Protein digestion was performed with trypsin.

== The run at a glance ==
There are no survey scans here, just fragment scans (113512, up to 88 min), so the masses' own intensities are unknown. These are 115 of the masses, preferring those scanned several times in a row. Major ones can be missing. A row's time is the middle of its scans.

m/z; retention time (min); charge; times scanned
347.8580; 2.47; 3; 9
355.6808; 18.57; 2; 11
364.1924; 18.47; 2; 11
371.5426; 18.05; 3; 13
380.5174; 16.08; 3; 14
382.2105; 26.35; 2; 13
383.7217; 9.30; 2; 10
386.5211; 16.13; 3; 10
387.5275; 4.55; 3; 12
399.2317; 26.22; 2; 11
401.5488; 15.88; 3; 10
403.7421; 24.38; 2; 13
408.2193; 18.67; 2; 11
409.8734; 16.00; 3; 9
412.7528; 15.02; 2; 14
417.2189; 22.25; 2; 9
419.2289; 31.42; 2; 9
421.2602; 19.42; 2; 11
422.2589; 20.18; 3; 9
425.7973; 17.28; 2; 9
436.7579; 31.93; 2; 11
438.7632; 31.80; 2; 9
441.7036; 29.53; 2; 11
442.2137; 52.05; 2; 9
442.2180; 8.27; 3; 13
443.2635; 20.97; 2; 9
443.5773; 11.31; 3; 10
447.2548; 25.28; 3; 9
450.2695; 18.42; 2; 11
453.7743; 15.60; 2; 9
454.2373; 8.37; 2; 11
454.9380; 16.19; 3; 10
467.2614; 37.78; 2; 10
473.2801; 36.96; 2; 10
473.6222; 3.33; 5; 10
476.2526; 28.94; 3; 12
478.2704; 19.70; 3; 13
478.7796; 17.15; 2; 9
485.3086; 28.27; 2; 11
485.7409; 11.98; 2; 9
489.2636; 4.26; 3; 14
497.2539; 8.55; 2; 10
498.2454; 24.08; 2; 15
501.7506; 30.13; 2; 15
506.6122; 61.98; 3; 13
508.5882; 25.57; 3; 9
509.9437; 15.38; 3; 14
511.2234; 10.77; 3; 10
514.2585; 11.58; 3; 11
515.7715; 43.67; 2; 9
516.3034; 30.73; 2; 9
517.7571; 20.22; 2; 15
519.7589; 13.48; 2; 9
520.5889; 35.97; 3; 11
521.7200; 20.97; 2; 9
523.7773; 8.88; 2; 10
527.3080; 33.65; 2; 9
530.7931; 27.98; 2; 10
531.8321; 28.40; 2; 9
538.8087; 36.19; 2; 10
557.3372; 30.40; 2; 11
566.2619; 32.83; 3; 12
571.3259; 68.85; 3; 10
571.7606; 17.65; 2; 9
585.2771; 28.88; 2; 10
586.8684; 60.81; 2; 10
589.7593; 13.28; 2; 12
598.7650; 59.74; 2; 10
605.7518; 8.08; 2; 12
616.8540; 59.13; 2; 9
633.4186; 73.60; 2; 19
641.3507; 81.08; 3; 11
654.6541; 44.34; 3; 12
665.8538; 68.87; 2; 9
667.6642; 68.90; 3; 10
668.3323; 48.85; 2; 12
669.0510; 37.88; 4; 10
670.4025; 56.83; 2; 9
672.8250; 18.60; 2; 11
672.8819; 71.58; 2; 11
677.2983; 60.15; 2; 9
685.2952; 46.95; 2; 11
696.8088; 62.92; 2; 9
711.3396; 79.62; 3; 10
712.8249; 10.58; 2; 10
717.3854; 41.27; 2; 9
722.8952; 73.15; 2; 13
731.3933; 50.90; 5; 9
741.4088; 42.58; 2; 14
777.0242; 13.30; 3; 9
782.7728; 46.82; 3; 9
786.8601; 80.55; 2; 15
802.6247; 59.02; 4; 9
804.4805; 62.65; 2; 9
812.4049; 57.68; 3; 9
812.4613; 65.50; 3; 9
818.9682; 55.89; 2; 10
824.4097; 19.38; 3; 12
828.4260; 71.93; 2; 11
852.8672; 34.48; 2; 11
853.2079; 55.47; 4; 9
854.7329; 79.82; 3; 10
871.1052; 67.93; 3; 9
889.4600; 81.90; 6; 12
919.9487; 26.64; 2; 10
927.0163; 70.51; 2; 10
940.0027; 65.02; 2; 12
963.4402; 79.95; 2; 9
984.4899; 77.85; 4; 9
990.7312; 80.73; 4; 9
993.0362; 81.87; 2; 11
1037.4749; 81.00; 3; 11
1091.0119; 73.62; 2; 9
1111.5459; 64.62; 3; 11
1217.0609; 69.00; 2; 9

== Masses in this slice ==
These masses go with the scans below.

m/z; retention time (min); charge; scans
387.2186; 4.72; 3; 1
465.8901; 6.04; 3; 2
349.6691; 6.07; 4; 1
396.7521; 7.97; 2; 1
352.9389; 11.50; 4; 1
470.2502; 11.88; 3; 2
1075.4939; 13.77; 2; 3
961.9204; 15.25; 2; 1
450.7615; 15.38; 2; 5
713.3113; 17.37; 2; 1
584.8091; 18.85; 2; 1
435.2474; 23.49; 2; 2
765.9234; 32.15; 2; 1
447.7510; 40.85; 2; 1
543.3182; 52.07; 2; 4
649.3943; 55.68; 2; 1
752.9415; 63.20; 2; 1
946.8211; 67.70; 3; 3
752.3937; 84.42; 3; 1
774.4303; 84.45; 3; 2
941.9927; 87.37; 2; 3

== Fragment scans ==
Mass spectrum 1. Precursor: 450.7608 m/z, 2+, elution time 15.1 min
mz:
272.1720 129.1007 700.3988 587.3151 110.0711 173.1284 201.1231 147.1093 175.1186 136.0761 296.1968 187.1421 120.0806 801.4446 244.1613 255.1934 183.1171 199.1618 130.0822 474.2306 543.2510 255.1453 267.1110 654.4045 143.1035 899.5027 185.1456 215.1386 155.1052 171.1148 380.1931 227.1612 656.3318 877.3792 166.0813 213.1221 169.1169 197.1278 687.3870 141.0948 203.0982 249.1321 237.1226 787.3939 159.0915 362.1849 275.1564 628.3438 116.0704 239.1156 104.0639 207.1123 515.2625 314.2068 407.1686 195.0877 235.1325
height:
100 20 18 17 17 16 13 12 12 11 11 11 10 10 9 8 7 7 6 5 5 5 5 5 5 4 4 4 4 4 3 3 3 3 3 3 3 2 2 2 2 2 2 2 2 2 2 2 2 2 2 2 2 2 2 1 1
Peptide: VTILSDPR (99%)
Marked peaks:
mz,ion
175.1186,y1 +R
272.1720,y2 +P
474.2306,y4 +SD
587.3151,y5 +L
700.3988,y6 +I
801.4446,y7 +T
201.1231,b2 +VT
314.2068,b3 +I
255.1453,y2-17
296.1968,b3-18
173.1284,a2
187.1421,internal-TI-28
197.1278,internal-TI-18
215.1386,internal-TI

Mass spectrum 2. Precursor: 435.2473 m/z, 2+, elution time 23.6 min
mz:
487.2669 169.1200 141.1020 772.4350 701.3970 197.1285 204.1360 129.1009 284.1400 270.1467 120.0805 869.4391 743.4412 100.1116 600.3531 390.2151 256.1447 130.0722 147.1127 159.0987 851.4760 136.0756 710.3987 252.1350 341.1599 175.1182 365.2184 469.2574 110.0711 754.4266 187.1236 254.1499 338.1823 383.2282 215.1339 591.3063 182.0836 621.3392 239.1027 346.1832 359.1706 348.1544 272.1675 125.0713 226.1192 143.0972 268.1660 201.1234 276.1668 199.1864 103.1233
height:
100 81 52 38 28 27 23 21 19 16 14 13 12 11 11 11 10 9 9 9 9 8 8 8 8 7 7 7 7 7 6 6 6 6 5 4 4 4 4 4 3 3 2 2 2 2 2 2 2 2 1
Peptide: PATLPWGK (99%)
Marked peaks:
mz,ion
147.1127,y1 +K
204.1360,y2 +G
390.2151,y3 +W
487.2669,y4 +P
600.3531,y5 +L
701.3970,y6 +T
772.4350,y7 +A
270.1467,b3 +PAT
383.2282,b4 +L
129.1009,y1-18
469.2574,y4-18
754.4266,y7-18
252.1350,b3-18
365.2184,b4-18
141.1020,a2
256.1447,internal-PW-28
284.1400,internal-PW
341.1599,internal-PWG

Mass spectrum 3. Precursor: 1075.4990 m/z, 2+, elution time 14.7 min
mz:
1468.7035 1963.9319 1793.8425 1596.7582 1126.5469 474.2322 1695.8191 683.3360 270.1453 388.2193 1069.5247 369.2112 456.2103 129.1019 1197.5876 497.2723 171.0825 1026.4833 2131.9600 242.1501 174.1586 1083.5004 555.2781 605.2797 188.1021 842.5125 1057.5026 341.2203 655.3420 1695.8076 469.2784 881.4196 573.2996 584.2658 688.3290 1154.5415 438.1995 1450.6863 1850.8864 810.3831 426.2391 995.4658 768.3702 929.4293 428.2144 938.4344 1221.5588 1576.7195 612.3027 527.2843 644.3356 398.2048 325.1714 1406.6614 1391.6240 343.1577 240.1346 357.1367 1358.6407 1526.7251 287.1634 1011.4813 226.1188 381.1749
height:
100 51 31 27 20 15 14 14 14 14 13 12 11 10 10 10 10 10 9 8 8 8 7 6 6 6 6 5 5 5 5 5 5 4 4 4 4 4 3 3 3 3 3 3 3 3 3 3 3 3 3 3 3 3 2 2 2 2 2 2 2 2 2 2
Peptide: GEP(ox)GPP(ox)GPAGFAGPP(ox)GADGQP(ox)GAK (70%)
Marked peaks:
mz,ion
388.2193,y4
573.2996,y6 +GQ
688.3290,y7 +D
929.4293,y10 +P(ox)GA
1026.4833,y11 +P
1083.5004,y12 +G
1154.5415,y13 +A
1358.6407,y15 +GF
1526.7251,y17 +PA
1793.8425,y20 +PP(ox)G
1850.8864,y21 +G
1963.9319,y22 +P(ox)
357.1367,b4
1221.5588,b14
1391.6240,b16 +P(ox)G
129.1019,y1-18
226.1188,internal-GPA
381.1749,internal-P(ox)GPP(ox)
438.1995,internal-P(ox)GPP(ox)G

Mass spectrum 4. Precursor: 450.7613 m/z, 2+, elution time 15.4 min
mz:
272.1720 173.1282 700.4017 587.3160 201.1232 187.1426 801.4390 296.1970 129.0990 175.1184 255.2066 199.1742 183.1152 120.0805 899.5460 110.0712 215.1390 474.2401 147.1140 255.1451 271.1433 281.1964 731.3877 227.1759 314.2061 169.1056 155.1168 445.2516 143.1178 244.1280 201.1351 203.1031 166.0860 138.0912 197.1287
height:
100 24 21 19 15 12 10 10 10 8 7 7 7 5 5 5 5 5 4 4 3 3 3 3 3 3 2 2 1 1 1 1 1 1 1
Same precursor as scan 1 and at about the same time. Shared peaks include that scan's b2, b3, y1, y2, y4, y5, y6 and y7.
Peptide: VTILSDPR (99%)
Marked peaks:
mz,ion
175.1184,y1 +R
272.1720,y2 +P
474.2401,y4 +SD
587.3160,y5 +L
700.4017,y6 +I
801.4390,y7 +T
201.1232,b2 +VT
314.2061,b3 +I
255.1451,y2-17
183.1152,b2-18
296.1970,b3-18
173.1282,a2
187.1426,internal-TI-28
197.1287,internal-TI-18
215.1390,internal-TI
227.1759,internal-IL

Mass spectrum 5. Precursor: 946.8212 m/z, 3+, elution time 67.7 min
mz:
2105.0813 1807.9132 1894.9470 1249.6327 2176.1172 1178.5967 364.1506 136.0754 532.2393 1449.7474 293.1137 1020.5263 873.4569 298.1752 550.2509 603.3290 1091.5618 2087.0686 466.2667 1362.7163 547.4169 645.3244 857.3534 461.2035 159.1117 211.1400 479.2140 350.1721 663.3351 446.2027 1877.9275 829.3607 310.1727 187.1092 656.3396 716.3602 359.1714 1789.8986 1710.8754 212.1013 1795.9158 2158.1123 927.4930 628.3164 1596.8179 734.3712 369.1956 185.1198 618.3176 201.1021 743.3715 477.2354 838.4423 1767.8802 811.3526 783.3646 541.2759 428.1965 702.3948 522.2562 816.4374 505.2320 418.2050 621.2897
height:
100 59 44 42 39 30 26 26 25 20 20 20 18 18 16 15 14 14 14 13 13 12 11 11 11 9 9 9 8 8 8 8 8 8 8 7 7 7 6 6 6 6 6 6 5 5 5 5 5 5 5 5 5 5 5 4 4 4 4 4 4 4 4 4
Peptide: SVYEALAPISPNFSIASAFGNVHGVYK (99%)
Marked peaks:
mz,ion
310.1727,y2 +YK
466.2667,y4 +GV
603.3290,y5 +H
702.3948,y6 +V
816.4374,y7 +N
873.4569,y8 +G
1020.5263,y9 +F
1091.5618,y10 +A
1178.5967,y11 +S
1249.6327,y12 +A
1362.7163,y13 +I
1449.7474,y14 +S
1596.8179,y15 +F
1710.8754,y16 +N
1807.9132,y17 +P
1894.9470,y18 +S
2105.0813,y20 +PI
2176.1172,y21 +A
187.1092,b2 +SV
350.1721,b3 +Y
479.2140,b4 +E
550.2509,b5 +A
663.3351,b6 +L
734.3712,b7 +A
1789.8986,y17-18
1877.9275,y18-17
2087.0686,y20-18
2158.1123,y21-18
461.2035,b4-18
532.2393,b5-18
645.3244,b6-18
716.3602,b7-18
159.1117,a2
522.2562,a5
212.1013,internal-PN
293.1137,internal-YE
298.1752,internal-PIS
359.1714,internal-PNF
364.1506,internal-YEA
446.2027,internal-SPNF
477.2354,internal-YEAL
656.3396,internal-PISPNF
136.0754,immonium Y

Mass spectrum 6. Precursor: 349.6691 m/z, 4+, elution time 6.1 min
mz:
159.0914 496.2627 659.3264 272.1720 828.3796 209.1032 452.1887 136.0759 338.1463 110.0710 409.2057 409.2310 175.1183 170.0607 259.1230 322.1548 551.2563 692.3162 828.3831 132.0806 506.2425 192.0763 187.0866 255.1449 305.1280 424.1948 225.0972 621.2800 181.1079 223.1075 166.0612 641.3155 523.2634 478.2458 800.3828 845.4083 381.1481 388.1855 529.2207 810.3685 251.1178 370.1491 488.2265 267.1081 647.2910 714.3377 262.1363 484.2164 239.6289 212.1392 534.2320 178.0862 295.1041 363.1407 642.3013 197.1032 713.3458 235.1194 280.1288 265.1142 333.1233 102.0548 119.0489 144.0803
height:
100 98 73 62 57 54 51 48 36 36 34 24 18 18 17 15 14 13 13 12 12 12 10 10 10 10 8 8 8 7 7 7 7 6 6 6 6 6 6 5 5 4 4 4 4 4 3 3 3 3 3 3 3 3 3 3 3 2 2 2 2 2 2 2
Peptide: AHENVWYSHPR (99%)
Marked peaks:
mz,ion
175.1183,y1 +R
272.1720,y2 +P
409.2310,y3 +H
496.2627,y4 +S
659.3264,y5 +Y
845.4083,y6 +W
209.1032,b2 +AH
338.1463,b3 +E
452.1887,b4 +N
551.2563,b5 +V
255.1449,y2-17
239.6289,y4-18^2
641.3155,y5-18
642.3013,y5-17
828.3796,y6-17
534.2320,b5-17
181.1079,a2
424.1948,a4
523.2634,a5
197.1032,internal-SH-28
225.0972,internal-SH
235.1194,internal-HP
267.1081,internal-HE
102.0548,immonium E
110.0710,immonium H
136.0759,immonium Y
159.0914,immonium W

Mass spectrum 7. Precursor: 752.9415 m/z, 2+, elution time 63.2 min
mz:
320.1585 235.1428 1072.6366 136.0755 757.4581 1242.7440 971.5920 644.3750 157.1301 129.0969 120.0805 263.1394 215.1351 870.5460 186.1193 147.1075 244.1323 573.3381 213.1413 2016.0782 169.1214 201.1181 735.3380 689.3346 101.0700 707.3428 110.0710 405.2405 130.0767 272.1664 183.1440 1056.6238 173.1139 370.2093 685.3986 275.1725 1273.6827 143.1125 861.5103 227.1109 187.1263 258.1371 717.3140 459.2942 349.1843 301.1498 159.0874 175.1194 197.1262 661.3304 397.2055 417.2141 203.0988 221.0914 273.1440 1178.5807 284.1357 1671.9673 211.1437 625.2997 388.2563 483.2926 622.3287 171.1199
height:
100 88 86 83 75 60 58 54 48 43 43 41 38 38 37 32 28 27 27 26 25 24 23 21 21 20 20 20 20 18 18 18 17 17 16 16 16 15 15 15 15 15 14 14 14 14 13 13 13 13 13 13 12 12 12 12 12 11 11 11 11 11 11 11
Peptide: VYGLTTILANAIQK (99%)
Marked peaks:
mz,ion
275.1725,y2 +QK
388.2563,y3 +I
459.2942,y4 +A
573.3381,y5 +N
644.3750,y6 +A
757.4581,y7 +L
870.5460,y8 +I
971.5920,y9 +T
1072.6366,y10 +T
1242.7440,y12 +GL
263.1394,b2 +VY
320.1585,b3 +G
861.5103,b8
235.1428,a2
221.0914,internal-YG
370.2093,internal-LANA
101.0700,immonium Q
136.0755,immonium Y

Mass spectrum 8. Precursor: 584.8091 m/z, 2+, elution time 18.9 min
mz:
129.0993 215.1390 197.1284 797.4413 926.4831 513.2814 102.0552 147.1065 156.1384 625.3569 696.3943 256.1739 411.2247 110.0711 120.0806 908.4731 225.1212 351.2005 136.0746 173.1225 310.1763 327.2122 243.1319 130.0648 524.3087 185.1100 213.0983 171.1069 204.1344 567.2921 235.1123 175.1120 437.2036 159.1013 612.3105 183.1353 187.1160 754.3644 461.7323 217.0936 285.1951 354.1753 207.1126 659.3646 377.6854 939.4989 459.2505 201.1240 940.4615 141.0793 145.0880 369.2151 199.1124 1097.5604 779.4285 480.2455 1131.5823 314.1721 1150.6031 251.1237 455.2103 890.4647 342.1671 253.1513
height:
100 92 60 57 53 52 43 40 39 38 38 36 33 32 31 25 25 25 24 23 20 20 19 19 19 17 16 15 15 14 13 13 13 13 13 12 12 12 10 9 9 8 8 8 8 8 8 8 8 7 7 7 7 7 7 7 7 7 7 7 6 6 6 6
Peptide: ELETATLTYK (99%)
Marked peaks:
mz,ion
310.1763,y2 +YK
411.2247,y3 +T
524.3087,y4 +L
625.3569,y5 +T
696.3943,y6 +A
797.4413,y7 +T
926.4831,y8 +E
243.1319,b2 +EL
779.4285,y7-18
908.4731,y8-18
225.1212,b2-18
455.2103,b4-18
102.0552,a1
215.1390,a2
136.0746,immonium Y

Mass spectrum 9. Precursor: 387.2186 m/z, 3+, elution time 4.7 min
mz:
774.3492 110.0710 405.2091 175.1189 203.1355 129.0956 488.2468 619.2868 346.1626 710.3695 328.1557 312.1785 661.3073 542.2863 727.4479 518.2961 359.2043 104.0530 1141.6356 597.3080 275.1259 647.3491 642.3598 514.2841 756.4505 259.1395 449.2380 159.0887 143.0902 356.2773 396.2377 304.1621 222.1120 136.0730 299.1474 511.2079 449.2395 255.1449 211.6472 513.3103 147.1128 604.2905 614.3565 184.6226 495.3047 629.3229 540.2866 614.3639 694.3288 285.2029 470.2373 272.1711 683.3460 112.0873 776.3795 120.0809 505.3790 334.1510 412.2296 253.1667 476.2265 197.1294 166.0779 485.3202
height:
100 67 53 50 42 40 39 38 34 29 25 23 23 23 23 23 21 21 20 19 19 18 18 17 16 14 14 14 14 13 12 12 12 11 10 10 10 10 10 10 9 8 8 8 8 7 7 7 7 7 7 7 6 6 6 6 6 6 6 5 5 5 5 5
Peptide: RKVEELTER (99%)
Marked peaks:
mz,ion
175.1189,y1 +R
304.1621,y2 +E
405.2091,y3 +T
518.2961,y4 +L
776.3795,y6 +EE
285.2029,b2 +RK
513.3103,b4 +VE
642.3598,b5 +E
629.3229,y5-18
495.3047,b4-18
356.2773,a3
485.3202,a4
614.3639,a5
112.0873,immonium R-17
Likely interfering peptide: HHAPVMESPR (3+), giving y2 272.1711, b2 275.1259, b3 346.1626, y3 359.2043, y4 488.2468, b5 542.2863, y5 619.2868

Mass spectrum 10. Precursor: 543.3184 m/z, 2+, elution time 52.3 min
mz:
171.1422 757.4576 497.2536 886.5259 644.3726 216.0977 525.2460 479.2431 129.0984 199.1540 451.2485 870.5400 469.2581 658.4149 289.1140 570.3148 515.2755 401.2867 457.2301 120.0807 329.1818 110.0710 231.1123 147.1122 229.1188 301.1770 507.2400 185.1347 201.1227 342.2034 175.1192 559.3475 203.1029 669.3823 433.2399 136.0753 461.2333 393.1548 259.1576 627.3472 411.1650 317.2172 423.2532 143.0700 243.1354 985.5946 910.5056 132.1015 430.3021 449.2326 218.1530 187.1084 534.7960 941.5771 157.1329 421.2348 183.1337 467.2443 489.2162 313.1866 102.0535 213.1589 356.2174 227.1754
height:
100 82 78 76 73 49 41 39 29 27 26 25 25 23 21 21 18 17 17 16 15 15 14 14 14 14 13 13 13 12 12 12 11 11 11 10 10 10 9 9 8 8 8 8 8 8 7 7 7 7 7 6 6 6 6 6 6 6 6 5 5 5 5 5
Peptide: SGALIQDLLR (99%)
Marked peaks:
mz,ion
175.1192,y1 +R
401.2867,y3 +LL
644.3726,y5 +QD
757.4576,y6 +I
870.5400,y7 +L
941.5771,y8 +A
216.0977,b3 +SGA
329.1818,b4 +L
627.3472,y5-17
342.2034,internal-DLL

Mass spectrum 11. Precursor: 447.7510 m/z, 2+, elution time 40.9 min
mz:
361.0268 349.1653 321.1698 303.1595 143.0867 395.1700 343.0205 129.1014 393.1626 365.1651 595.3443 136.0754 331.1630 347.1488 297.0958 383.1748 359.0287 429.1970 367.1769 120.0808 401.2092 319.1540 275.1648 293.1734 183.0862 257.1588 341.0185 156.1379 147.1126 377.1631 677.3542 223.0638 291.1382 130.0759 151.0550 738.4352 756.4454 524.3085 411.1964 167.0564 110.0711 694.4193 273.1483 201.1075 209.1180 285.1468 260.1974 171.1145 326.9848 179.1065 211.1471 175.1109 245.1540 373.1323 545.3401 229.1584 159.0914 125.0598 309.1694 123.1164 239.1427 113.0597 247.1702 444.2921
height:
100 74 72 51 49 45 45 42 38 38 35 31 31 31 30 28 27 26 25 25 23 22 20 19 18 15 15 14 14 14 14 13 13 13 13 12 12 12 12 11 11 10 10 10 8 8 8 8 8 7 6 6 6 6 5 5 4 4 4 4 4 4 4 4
Peptide: (ac)-SAVATYLK (80%)
Marked peaks:
mz,ion
147.1126,y1 +K
260.1974,y2 +L
524.3085,y4 +TY
595.3443,y5 +A
694.4193,y6 +V
129.1014,y1-18
136.0754,immonium Y

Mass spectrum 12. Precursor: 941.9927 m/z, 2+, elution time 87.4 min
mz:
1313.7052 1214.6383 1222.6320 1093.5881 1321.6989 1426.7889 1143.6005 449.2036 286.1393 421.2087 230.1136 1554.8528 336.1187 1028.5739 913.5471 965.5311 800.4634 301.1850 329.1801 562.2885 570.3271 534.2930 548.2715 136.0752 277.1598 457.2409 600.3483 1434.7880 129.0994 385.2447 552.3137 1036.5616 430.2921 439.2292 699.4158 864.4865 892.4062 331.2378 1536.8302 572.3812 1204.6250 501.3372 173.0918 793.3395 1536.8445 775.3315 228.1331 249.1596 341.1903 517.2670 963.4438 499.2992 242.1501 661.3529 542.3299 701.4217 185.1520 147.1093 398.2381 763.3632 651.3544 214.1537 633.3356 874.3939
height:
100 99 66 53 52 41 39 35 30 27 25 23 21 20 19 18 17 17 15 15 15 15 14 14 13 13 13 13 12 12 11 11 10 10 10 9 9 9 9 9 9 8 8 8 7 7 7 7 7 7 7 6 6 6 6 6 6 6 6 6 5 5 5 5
Peptide: unidentified
Seems to contain ions of: TAGVQIVADDLTVTNPLR (2+), giving b2 173.0918, b3 230.1136, b4 329.1801, b5 457.2409, y4 499.2992, b6 570.3271, y5 600.3483, y6 699.4158, y7 800.4634, y8 913.5471, y9 1028.5739, y10 1143.6005, y11 1214.6383, y12 1313.7052, y13 1426.7889, y14 1554.8528

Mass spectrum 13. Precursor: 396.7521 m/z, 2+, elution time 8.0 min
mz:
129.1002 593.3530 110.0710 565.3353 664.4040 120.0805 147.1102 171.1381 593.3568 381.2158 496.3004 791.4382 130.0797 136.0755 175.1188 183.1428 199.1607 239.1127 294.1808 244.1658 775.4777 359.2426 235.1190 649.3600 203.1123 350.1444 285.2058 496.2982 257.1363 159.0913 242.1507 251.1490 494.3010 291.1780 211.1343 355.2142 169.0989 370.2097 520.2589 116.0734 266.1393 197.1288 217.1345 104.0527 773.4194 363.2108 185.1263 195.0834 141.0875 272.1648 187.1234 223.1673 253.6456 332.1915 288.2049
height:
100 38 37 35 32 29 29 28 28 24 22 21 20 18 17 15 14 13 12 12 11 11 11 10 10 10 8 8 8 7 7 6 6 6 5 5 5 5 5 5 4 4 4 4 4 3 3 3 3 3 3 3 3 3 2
Peptide: KVAISFK (95%)
Marked peaks:
mz,ion
147.1102,y1 +K
294.1808,y2 +F
381.2158,y3 +S
494.3010,y4 +I
565.3353,y5 +A
664.4040,y6 +V
120.0805,immonium F

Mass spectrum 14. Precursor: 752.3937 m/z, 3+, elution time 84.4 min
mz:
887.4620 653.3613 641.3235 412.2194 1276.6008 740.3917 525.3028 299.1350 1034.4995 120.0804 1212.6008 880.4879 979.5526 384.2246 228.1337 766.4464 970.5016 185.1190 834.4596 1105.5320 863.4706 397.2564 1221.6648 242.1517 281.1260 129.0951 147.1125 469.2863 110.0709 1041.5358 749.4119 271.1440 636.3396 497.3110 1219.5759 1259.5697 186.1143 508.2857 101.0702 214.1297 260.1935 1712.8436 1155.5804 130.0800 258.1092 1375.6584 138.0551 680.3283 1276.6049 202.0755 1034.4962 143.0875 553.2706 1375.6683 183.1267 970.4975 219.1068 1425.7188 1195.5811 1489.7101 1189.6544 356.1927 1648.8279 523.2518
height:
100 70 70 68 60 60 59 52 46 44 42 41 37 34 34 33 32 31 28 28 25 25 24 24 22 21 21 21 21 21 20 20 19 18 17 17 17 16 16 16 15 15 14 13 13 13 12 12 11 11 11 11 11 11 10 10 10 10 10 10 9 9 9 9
Peptide: PSNLLQLNVGNAM(ox)FVDEHLK (90%)
Marked peaks:
mz,ion
147.1125,y1 +K
260.1935,y2 +L
397.2564,y3 +H
641.3235,y5 +DE
740.3917,y6 +V
887.4620,y7 +F
1034.4962,y8 +M(ox)
1105.5320,y9 +A
553.2706,y9^2
1219.5759,y10 +N
1276.6008,y11 +G
1375.6683,y12 +V
1489.7101,y13 +N
299.1350,b3 +PSN
412.2194,b4 +L
525.3028,b5 +L
653.3613,b6 +Q
766.4464,b7 +L
880.4879,b8 +N
979.5526,b9 +V
1221.6648,b12 +GNA
508.2857,y4-18
970.4975,y8-64
1041.5358,y9-64
1155.5804,y10-64
1212.6008,y11-64
1259.5697,y11-17
1425.7188,y13-64
970.5016,y17-17^2
281.1260,b3-18
636.3396,b6-17
749.4119,b7-17
1712.8436,b16-17
384.2246,a4
497.3110,a5
228.1337,internal-NL
242.1517,internal-LQ
356.1927,internal-QLN
101.0702,immonium Q
110.0709,immonium H
120.0804,immonium F

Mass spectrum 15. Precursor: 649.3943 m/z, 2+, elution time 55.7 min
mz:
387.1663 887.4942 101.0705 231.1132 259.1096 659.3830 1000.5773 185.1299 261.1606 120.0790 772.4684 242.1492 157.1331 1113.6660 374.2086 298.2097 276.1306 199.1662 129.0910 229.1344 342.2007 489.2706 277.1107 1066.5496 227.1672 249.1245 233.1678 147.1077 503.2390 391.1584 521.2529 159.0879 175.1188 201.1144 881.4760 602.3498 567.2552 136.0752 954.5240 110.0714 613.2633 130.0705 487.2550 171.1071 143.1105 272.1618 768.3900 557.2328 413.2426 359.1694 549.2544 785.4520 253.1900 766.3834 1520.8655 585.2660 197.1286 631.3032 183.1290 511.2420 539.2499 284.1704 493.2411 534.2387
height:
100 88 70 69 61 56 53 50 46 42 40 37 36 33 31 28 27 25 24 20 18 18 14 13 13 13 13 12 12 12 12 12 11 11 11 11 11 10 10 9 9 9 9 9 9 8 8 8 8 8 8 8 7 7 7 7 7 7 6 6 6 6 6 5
Peptide: AILIDLGISQVR (99%)
Marked peaks:
mz,ion
175.1188,y1 +R
659.3830,y6
772.4684,y7 +L
887.4942,y8 +D
1000.5773,y9 +I
1113.6660,y10 +L
185.1299,b2 +AI
298.2097,b3 +L
157.1331,a2
342.2007,internal-LID
101.0705,immonium Q

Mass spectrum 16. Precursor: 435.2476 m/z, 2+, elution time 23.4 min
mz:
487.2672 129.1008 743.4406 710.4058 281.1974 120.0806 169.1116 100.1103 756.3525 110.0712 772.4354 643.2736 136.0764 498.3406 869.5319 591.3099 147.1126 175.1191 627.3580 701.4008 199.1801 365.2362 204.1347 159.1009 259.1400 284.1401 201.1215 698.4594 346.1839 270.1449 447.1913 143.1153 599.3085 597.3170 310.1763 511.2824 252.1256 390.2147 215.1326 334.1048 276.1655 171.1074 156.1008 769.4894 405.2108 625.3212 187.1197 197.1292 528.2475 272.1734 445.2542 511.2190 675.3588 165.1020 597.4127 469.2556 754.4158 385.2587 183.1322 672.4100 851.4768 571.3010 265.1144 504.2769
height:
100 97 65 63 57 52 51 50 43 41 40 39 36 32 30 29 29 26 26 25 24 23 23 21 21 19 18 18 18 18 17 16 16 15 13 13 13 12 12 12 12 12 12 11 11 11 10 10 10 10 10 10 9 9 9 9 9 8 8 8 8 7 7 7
Same precursor as scan 2 and at about the same time. The peaks in common include that scan's b3, y1, y2, y3, y4, y6 and y7.
Peptide: PATLPWGK (99%)
Marked peaks:
mz,ion
147.1126,y1 +K
204.1347,y2 +G
390.2147,y3 +W
487.2672,y4 +P
701.4008,y6 +TL
772.4354,y7 +A
270.1449,b3 +PAT
129.1008,y1-18
469.2556,y4-18

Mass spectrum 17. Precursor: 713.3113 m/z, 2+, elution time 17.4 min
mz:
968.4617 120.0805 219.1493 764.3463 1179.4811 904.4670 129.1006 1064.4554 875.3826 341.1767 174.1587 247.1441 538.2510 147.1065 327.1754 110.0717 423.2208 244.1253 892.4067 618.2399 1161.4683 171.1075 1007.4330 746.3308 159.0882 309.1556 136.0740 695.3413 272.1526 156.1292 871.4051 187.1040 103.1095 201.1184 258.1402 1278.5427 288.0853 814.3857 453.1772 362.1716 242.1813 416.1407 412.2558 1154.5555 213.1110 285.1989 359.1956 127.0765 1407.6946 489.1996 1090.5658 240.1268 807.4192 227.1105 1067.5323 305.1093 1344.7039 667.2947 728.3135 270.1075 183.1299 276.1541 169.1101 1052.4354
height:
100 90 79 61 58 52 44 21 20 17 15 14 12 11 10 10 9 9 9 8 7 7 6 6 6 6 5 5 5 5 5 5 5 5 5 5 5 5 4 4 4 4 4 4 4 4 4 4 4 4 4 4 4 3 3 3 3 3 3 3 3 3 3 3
Peptide: FVDGDQPEDFEK (99%)
Marked peaks:
mz,ion
276.1541,y2 +EK
423.2208,y3 +F
538.2510,y4 +D
667.2947,y5 +E
764.3463,y6 +P
892.4067,y7 +Q
1007.4330,y8 +D
1064.4554,y9 +G
1179.4811,y10 +D
1278.5427,y11 +V
247.1441,b2 +FV
362.1716,b3 +D
129.1006,y1-18
746.3308,y6-18
875.3826,y7-17
1161.4683,y10-18
219.1493,a2
288.0853,internal-DGD
416.1407,internal-DGDQ
489.1996,internal-PEDF
618.2399,internal-PEDFE
120.0805,immonium F

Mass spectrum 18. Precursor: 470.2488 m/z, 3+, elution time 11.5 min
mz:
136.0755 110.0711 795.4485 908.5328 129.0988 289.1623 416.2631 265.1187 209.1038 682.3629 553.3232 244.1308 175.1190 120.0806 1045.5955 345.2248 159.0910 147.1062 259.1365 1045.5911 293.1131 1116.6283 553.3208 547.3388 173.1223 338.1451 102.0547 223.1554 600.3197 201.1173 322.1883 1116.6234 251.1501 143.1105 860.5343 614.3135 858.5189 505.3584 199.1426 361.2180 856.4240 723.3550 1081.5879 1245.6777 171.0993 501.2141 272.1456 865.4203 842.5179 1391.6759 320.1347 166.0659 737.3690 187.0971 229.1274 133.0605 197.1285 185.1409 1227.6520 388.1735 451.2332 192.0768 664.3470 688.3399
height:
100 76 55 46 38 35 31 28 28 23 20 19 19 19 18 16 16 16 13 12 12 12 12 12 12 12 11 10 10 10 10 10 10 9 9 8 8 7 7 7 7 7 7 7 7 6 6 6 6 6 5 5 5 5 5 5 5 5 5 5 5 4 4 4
Peptide: YEAHILEHAGIR (99%)
Marked peaks:
mz,ion
175.1190,y1 +R
345.2248,y3 +GI
416.2631,y4 +A
553.3208,y5 +H
682.3629,y6 +E
795.4485,y7 +L
908.5328,y8 +I
1045.5911,y9 +H
1116.6283,y10 +A
1245.6777,y11 +E
293.1131,b2 +YE
501.2141,b4 +AH
856.4240,b7 +ILE
664.3470,y6-18
1227.6520,y11-18
265.1187,a2
209.1038,internal-AH
223.1554,internal-HI-28
251.1501,internal-HI
320.1347,internal-EAH-18
322.1883,internal-AHI
338.1451,internal-EAH
451.2332,internal-EAHI
102.0547,immonium E
110.0711,immonium H
136.0755,immonium Y

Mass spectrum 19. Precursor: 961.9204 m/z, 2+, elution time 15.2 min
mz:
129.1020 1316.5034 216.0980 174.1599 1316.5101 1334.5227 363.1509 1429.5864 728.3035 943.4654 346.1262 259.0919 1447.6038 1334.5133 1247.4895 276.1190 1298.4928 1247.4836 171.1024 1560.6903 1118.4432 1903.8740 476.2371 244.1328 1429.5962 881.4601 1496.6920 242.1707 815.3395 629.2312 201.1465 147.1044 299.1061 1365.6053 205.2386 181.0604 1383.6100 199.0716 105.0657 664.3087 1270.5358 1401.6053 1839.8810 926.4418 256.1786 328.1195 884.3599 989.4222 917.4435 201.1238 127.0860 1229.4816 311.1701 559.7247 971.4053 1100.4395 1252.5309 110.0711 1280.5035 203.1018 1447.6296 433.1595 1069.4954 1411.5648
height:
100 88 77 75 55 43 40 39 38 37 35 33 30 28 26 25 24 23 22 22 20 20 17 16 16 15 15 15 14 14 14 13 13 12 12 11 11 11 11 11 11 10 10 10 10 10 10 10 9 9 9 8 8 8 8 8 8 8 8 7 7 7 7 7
Peptide: NTM(ox)EHVSSSEESIISQE (95%)
Marked peaks:
mz,ion
276.1190,y2 +QE
363.1509,y3 +S
476.2371,y4 +I
216.0980,b2 +NT
629.2312,b5 +M(ox)EH
728.3035,b6 +V
815.3395,b7 +S
1118.4432,b10 +SSE
559.7247,b10^2
1247.4836,b11 +E
1334.5133,b12 +S
1447.6038,b13 +I
1560.6903,b14 +I
259.0919,y2-17
346.1262,y3-17
199.0716,b2-17
664.3087,b6-64
884.3599,b8-18
1100.4395,b10-18
1229.4816,b11-18
1316.5034,b12-18
1383.6100,b13-64
1429.5864,b13-18
1496.6920,b14-64
201.1238,internal-SI
433.1595,internal-SSEE
110.0711,immonium H

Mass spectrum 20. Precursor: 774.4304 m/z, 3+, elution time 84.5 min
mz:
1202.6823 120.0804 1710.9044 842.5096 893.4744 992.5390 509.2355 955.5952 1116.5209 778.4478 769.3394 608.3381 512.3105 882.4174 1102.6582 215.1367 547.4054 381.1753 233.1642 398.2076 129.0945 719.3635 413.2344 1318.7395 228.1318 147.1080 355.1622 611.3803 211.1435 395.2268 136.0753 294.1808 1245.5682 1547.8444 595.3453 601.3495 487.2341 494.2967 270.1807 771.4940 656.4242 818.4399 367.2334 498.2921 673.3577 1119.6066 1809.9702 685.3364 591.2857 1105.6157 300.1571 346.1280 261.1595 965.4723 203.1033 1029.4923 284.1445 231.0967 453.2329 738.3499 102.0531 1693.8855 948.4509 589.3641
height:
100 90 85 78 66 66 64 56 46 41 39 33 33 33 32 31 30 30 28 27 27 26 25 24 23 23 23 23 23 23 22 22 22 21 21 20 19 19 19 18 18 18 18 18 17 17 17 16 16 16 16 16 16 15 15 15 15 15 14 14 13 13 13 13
Peptide: EIGLVVPGPEQPLVDGISQVFK (99%)
Marked peaks:
mz,ion
294.1808,y2 +FK
261.1595,y4^2 +QV
608.3381,y5 +S
778.4478,y7 +GI
893.4744,y8 +D
992.5390,y9 +V
1105.6157,y10 +L
1202.6823,y11 +P
1710.9044,y16
1809.9702,y17 +V
300.1571,b3 +EIG
413.2344,b4 +L
512.3105,b5 +V
611.3803,b6 +V
1119.6066,b11
1693.8855,y16-17
395.2268,b4-18
494.2967,b5-18
102.0531,a1
215.1367,a2
211.1435,internal-PL
270.1807,internal-GLV
355.1622,internal-PEQ
381.1753,internal-PGPE
509.2355,internal-PGPEQ
595.3453,internal-PLVDGI
120.0804,immonium F

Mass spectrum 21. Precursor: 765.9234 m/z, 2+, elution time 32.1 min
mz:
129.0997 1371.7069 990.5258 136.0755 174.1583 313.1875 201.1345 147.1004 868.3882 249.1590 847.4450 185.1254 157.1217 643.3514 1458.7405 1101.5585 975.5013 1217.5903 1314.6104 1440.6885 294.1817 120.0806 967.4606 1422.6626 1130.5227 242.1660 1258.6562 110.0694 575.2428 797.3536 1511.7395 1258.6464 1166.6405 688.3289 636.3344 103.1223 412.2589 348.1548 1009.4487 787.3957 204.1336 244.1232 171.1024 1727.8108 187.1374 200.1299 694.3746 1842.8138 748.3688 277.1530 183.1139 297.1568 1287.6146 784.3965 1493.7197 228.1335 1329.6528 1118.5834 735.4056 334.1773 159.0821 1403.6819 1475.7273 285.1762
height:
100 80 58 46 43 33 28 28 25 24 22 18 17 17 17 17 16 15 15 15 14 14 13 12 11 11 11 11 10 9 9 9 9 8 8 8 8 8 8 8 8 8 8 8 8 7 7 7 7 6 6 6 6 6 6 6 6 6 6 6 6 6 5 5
Peptide: ALQVQPAQYDIVGK via the M+1 peak (85%)
Marked peaks:
mz,ion
204.1336,y2 +GK
694.3746,y6
990.5258,y9 +PAQ
1118.5834,y10 +Q
185.1254,b2 +AL
313.1875,b3 +Q
412.2589,b4 +V
1101.5585,y10-17
297.1568,internal-QPA
575.2428,internal-PAQYD
688.3289,internal-PAQYDI
136.0755,immonium Y

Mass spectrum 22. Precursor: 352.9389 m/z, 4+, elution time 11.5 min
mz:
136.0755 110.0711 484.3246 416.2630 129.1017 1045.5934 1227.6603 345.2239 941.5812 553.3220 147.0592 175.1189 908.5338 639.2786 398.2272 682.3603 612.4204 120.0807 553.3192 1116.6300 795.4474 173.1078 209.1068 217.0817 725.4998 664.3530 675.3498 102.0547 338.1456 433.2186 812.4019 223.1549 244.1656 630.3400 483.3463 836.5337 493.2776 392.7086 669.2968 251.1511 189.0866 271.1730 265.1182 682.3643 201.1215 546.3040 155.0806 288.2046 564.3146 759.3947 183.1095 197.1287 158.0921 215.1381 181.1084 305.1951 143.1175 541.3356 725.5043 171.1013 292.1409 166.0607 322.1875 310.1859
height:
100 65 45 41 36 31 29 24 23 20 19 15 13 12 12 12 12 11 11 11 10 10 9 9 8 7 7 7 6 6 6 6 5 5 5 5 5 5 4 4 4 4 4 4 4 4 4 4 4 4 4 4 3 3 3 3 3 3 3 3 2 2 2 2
Same neutral mass as scan 18, at another charge and at about the same time. The peaks in common include scan 18's y3, y4, y5, y6, y7, y8, y9 and y10.
Peptide: YEAHILEHAGIR (99%)
Marked peaks:
mz,ion
175.1189,y1 +R
288.2046,y2 +I
345.2239,y3 +G
416.2630,y4 +A
553.3192,y5 +H
682.3643,y6 +E
795.4474,y7 +L
398.2272,y7^2
908.5338,y8 +I
1045.5934,y9 +H
1116.6300,y10 +A
158.0921,y1-17
271.1730,y2-17
664.3530,y6-18
1227.6603,y11-18
265.1182,a2
223.1549,internal-HI-28
251.1511,internal-HI
322.1875,internal-AHI
338.1456,internal-EAH
493.2776,internal-HILE
102.0547,immonium E
110.0711,immonium H
136.0755,immonium Y
Likely interfering peptide: LSEIKPVIR (3+), giving y4 484.3246, y5 612.4204, y6 725.5043, y8 941.5812

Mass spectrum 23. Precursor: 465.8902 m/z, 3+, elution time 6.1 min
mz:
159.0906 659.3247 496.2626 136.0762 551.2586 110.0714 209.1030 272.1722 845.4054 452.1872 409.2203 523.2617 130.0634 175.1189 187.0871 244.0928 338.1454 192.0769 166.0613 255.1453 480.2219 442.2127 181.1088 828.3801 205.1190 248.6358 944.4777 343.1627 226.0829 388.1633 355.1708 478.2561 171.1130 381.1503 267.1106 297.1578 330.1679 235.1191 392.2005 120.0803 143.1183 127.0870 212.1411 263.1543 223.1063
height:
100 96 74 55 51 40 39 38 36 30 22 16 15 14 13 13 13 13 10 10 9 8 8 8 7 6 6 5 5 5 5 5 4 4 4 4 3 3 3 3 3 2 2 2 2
The same neutral mass as scan 6, at another charge and at about the same time. The peaks in common include scan 6's b3, b4, b5, y1, y2, y4, y5 and y6.
Peptide: AHENVWYSHPR (99%)
Marked peaks:
mz,ion
175.1189,y1 +R
272.1722,y2 +P
205.1190,y3^2 +H
496.2626,y4 +S
248.6358,y4^2
659.3247,y5 +Y
330.1679,y5^2
845.4054,y6 +W
944.4777,y7 +V
442.2127,y10^3 +HEN
209.1030,b2 +AH
338.1454,b3 +E
452.1872,b4 +N
551.2586,b5 +V
255.1453,y2-17
392.2005,y3-17
478.2561,y4-18
828.3801,y6-17
181.1088,a2
523.2617,a5
226.0829,internal-EN-18
235.1191,internal-HP
244.0928,internal-EN
267.1106,internal-HE
343.1627,internal-ENV
381.1503,internal-HEN
388.1633,internal-YSH
480.2219,internal-HENV
110.0714,immonium H
136.0762,immonium Y
159.0906,immonium W

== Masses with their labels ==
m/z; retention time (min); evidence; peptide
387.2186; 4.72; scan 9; RKVEELTER
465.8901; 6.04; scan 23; AHENVWYSHPR
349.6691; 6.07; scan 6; AHENVWYSHPR
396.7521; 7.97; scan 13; KVAISFK
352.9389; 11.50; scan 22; YEAHILEHAGIR
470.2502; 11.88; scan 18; YEAHILEHAGIR
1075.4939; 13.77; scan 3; GEP(ox)GPP(ox)GPAGFAGPP(ox)GADGQP(ox)GAK (uncertain)
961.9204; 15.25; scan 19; NTM(ox)EHVSSSEESIISQE
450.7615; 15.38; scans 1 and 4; VTILSDPR
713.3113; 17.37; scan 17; FVDGDQPEDFEK
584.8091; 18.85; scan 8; ELETATLTYK
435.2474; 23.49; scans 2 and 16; PATLPWGK
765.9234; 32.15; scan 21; ALQVQPAQYDIVGK via the M+1 peak
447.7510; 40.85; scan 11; (ac)-SAVATYLK (uncertain)
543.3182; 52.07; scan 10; SGALIQDLLR
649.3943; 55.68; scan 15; AILIDLGISQVR
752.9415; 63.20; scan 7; VYGLTTILANAIQK
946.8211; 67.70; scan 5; SVYEALAPISPNFSIASAFGNVHGVYK
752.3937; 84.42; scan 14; PSNLLQLNVGNAM(ox)FVDEHLK
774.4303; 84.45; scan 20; EIGLVVPGPEQPLVDGISQVFK
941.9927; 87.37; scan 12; unknown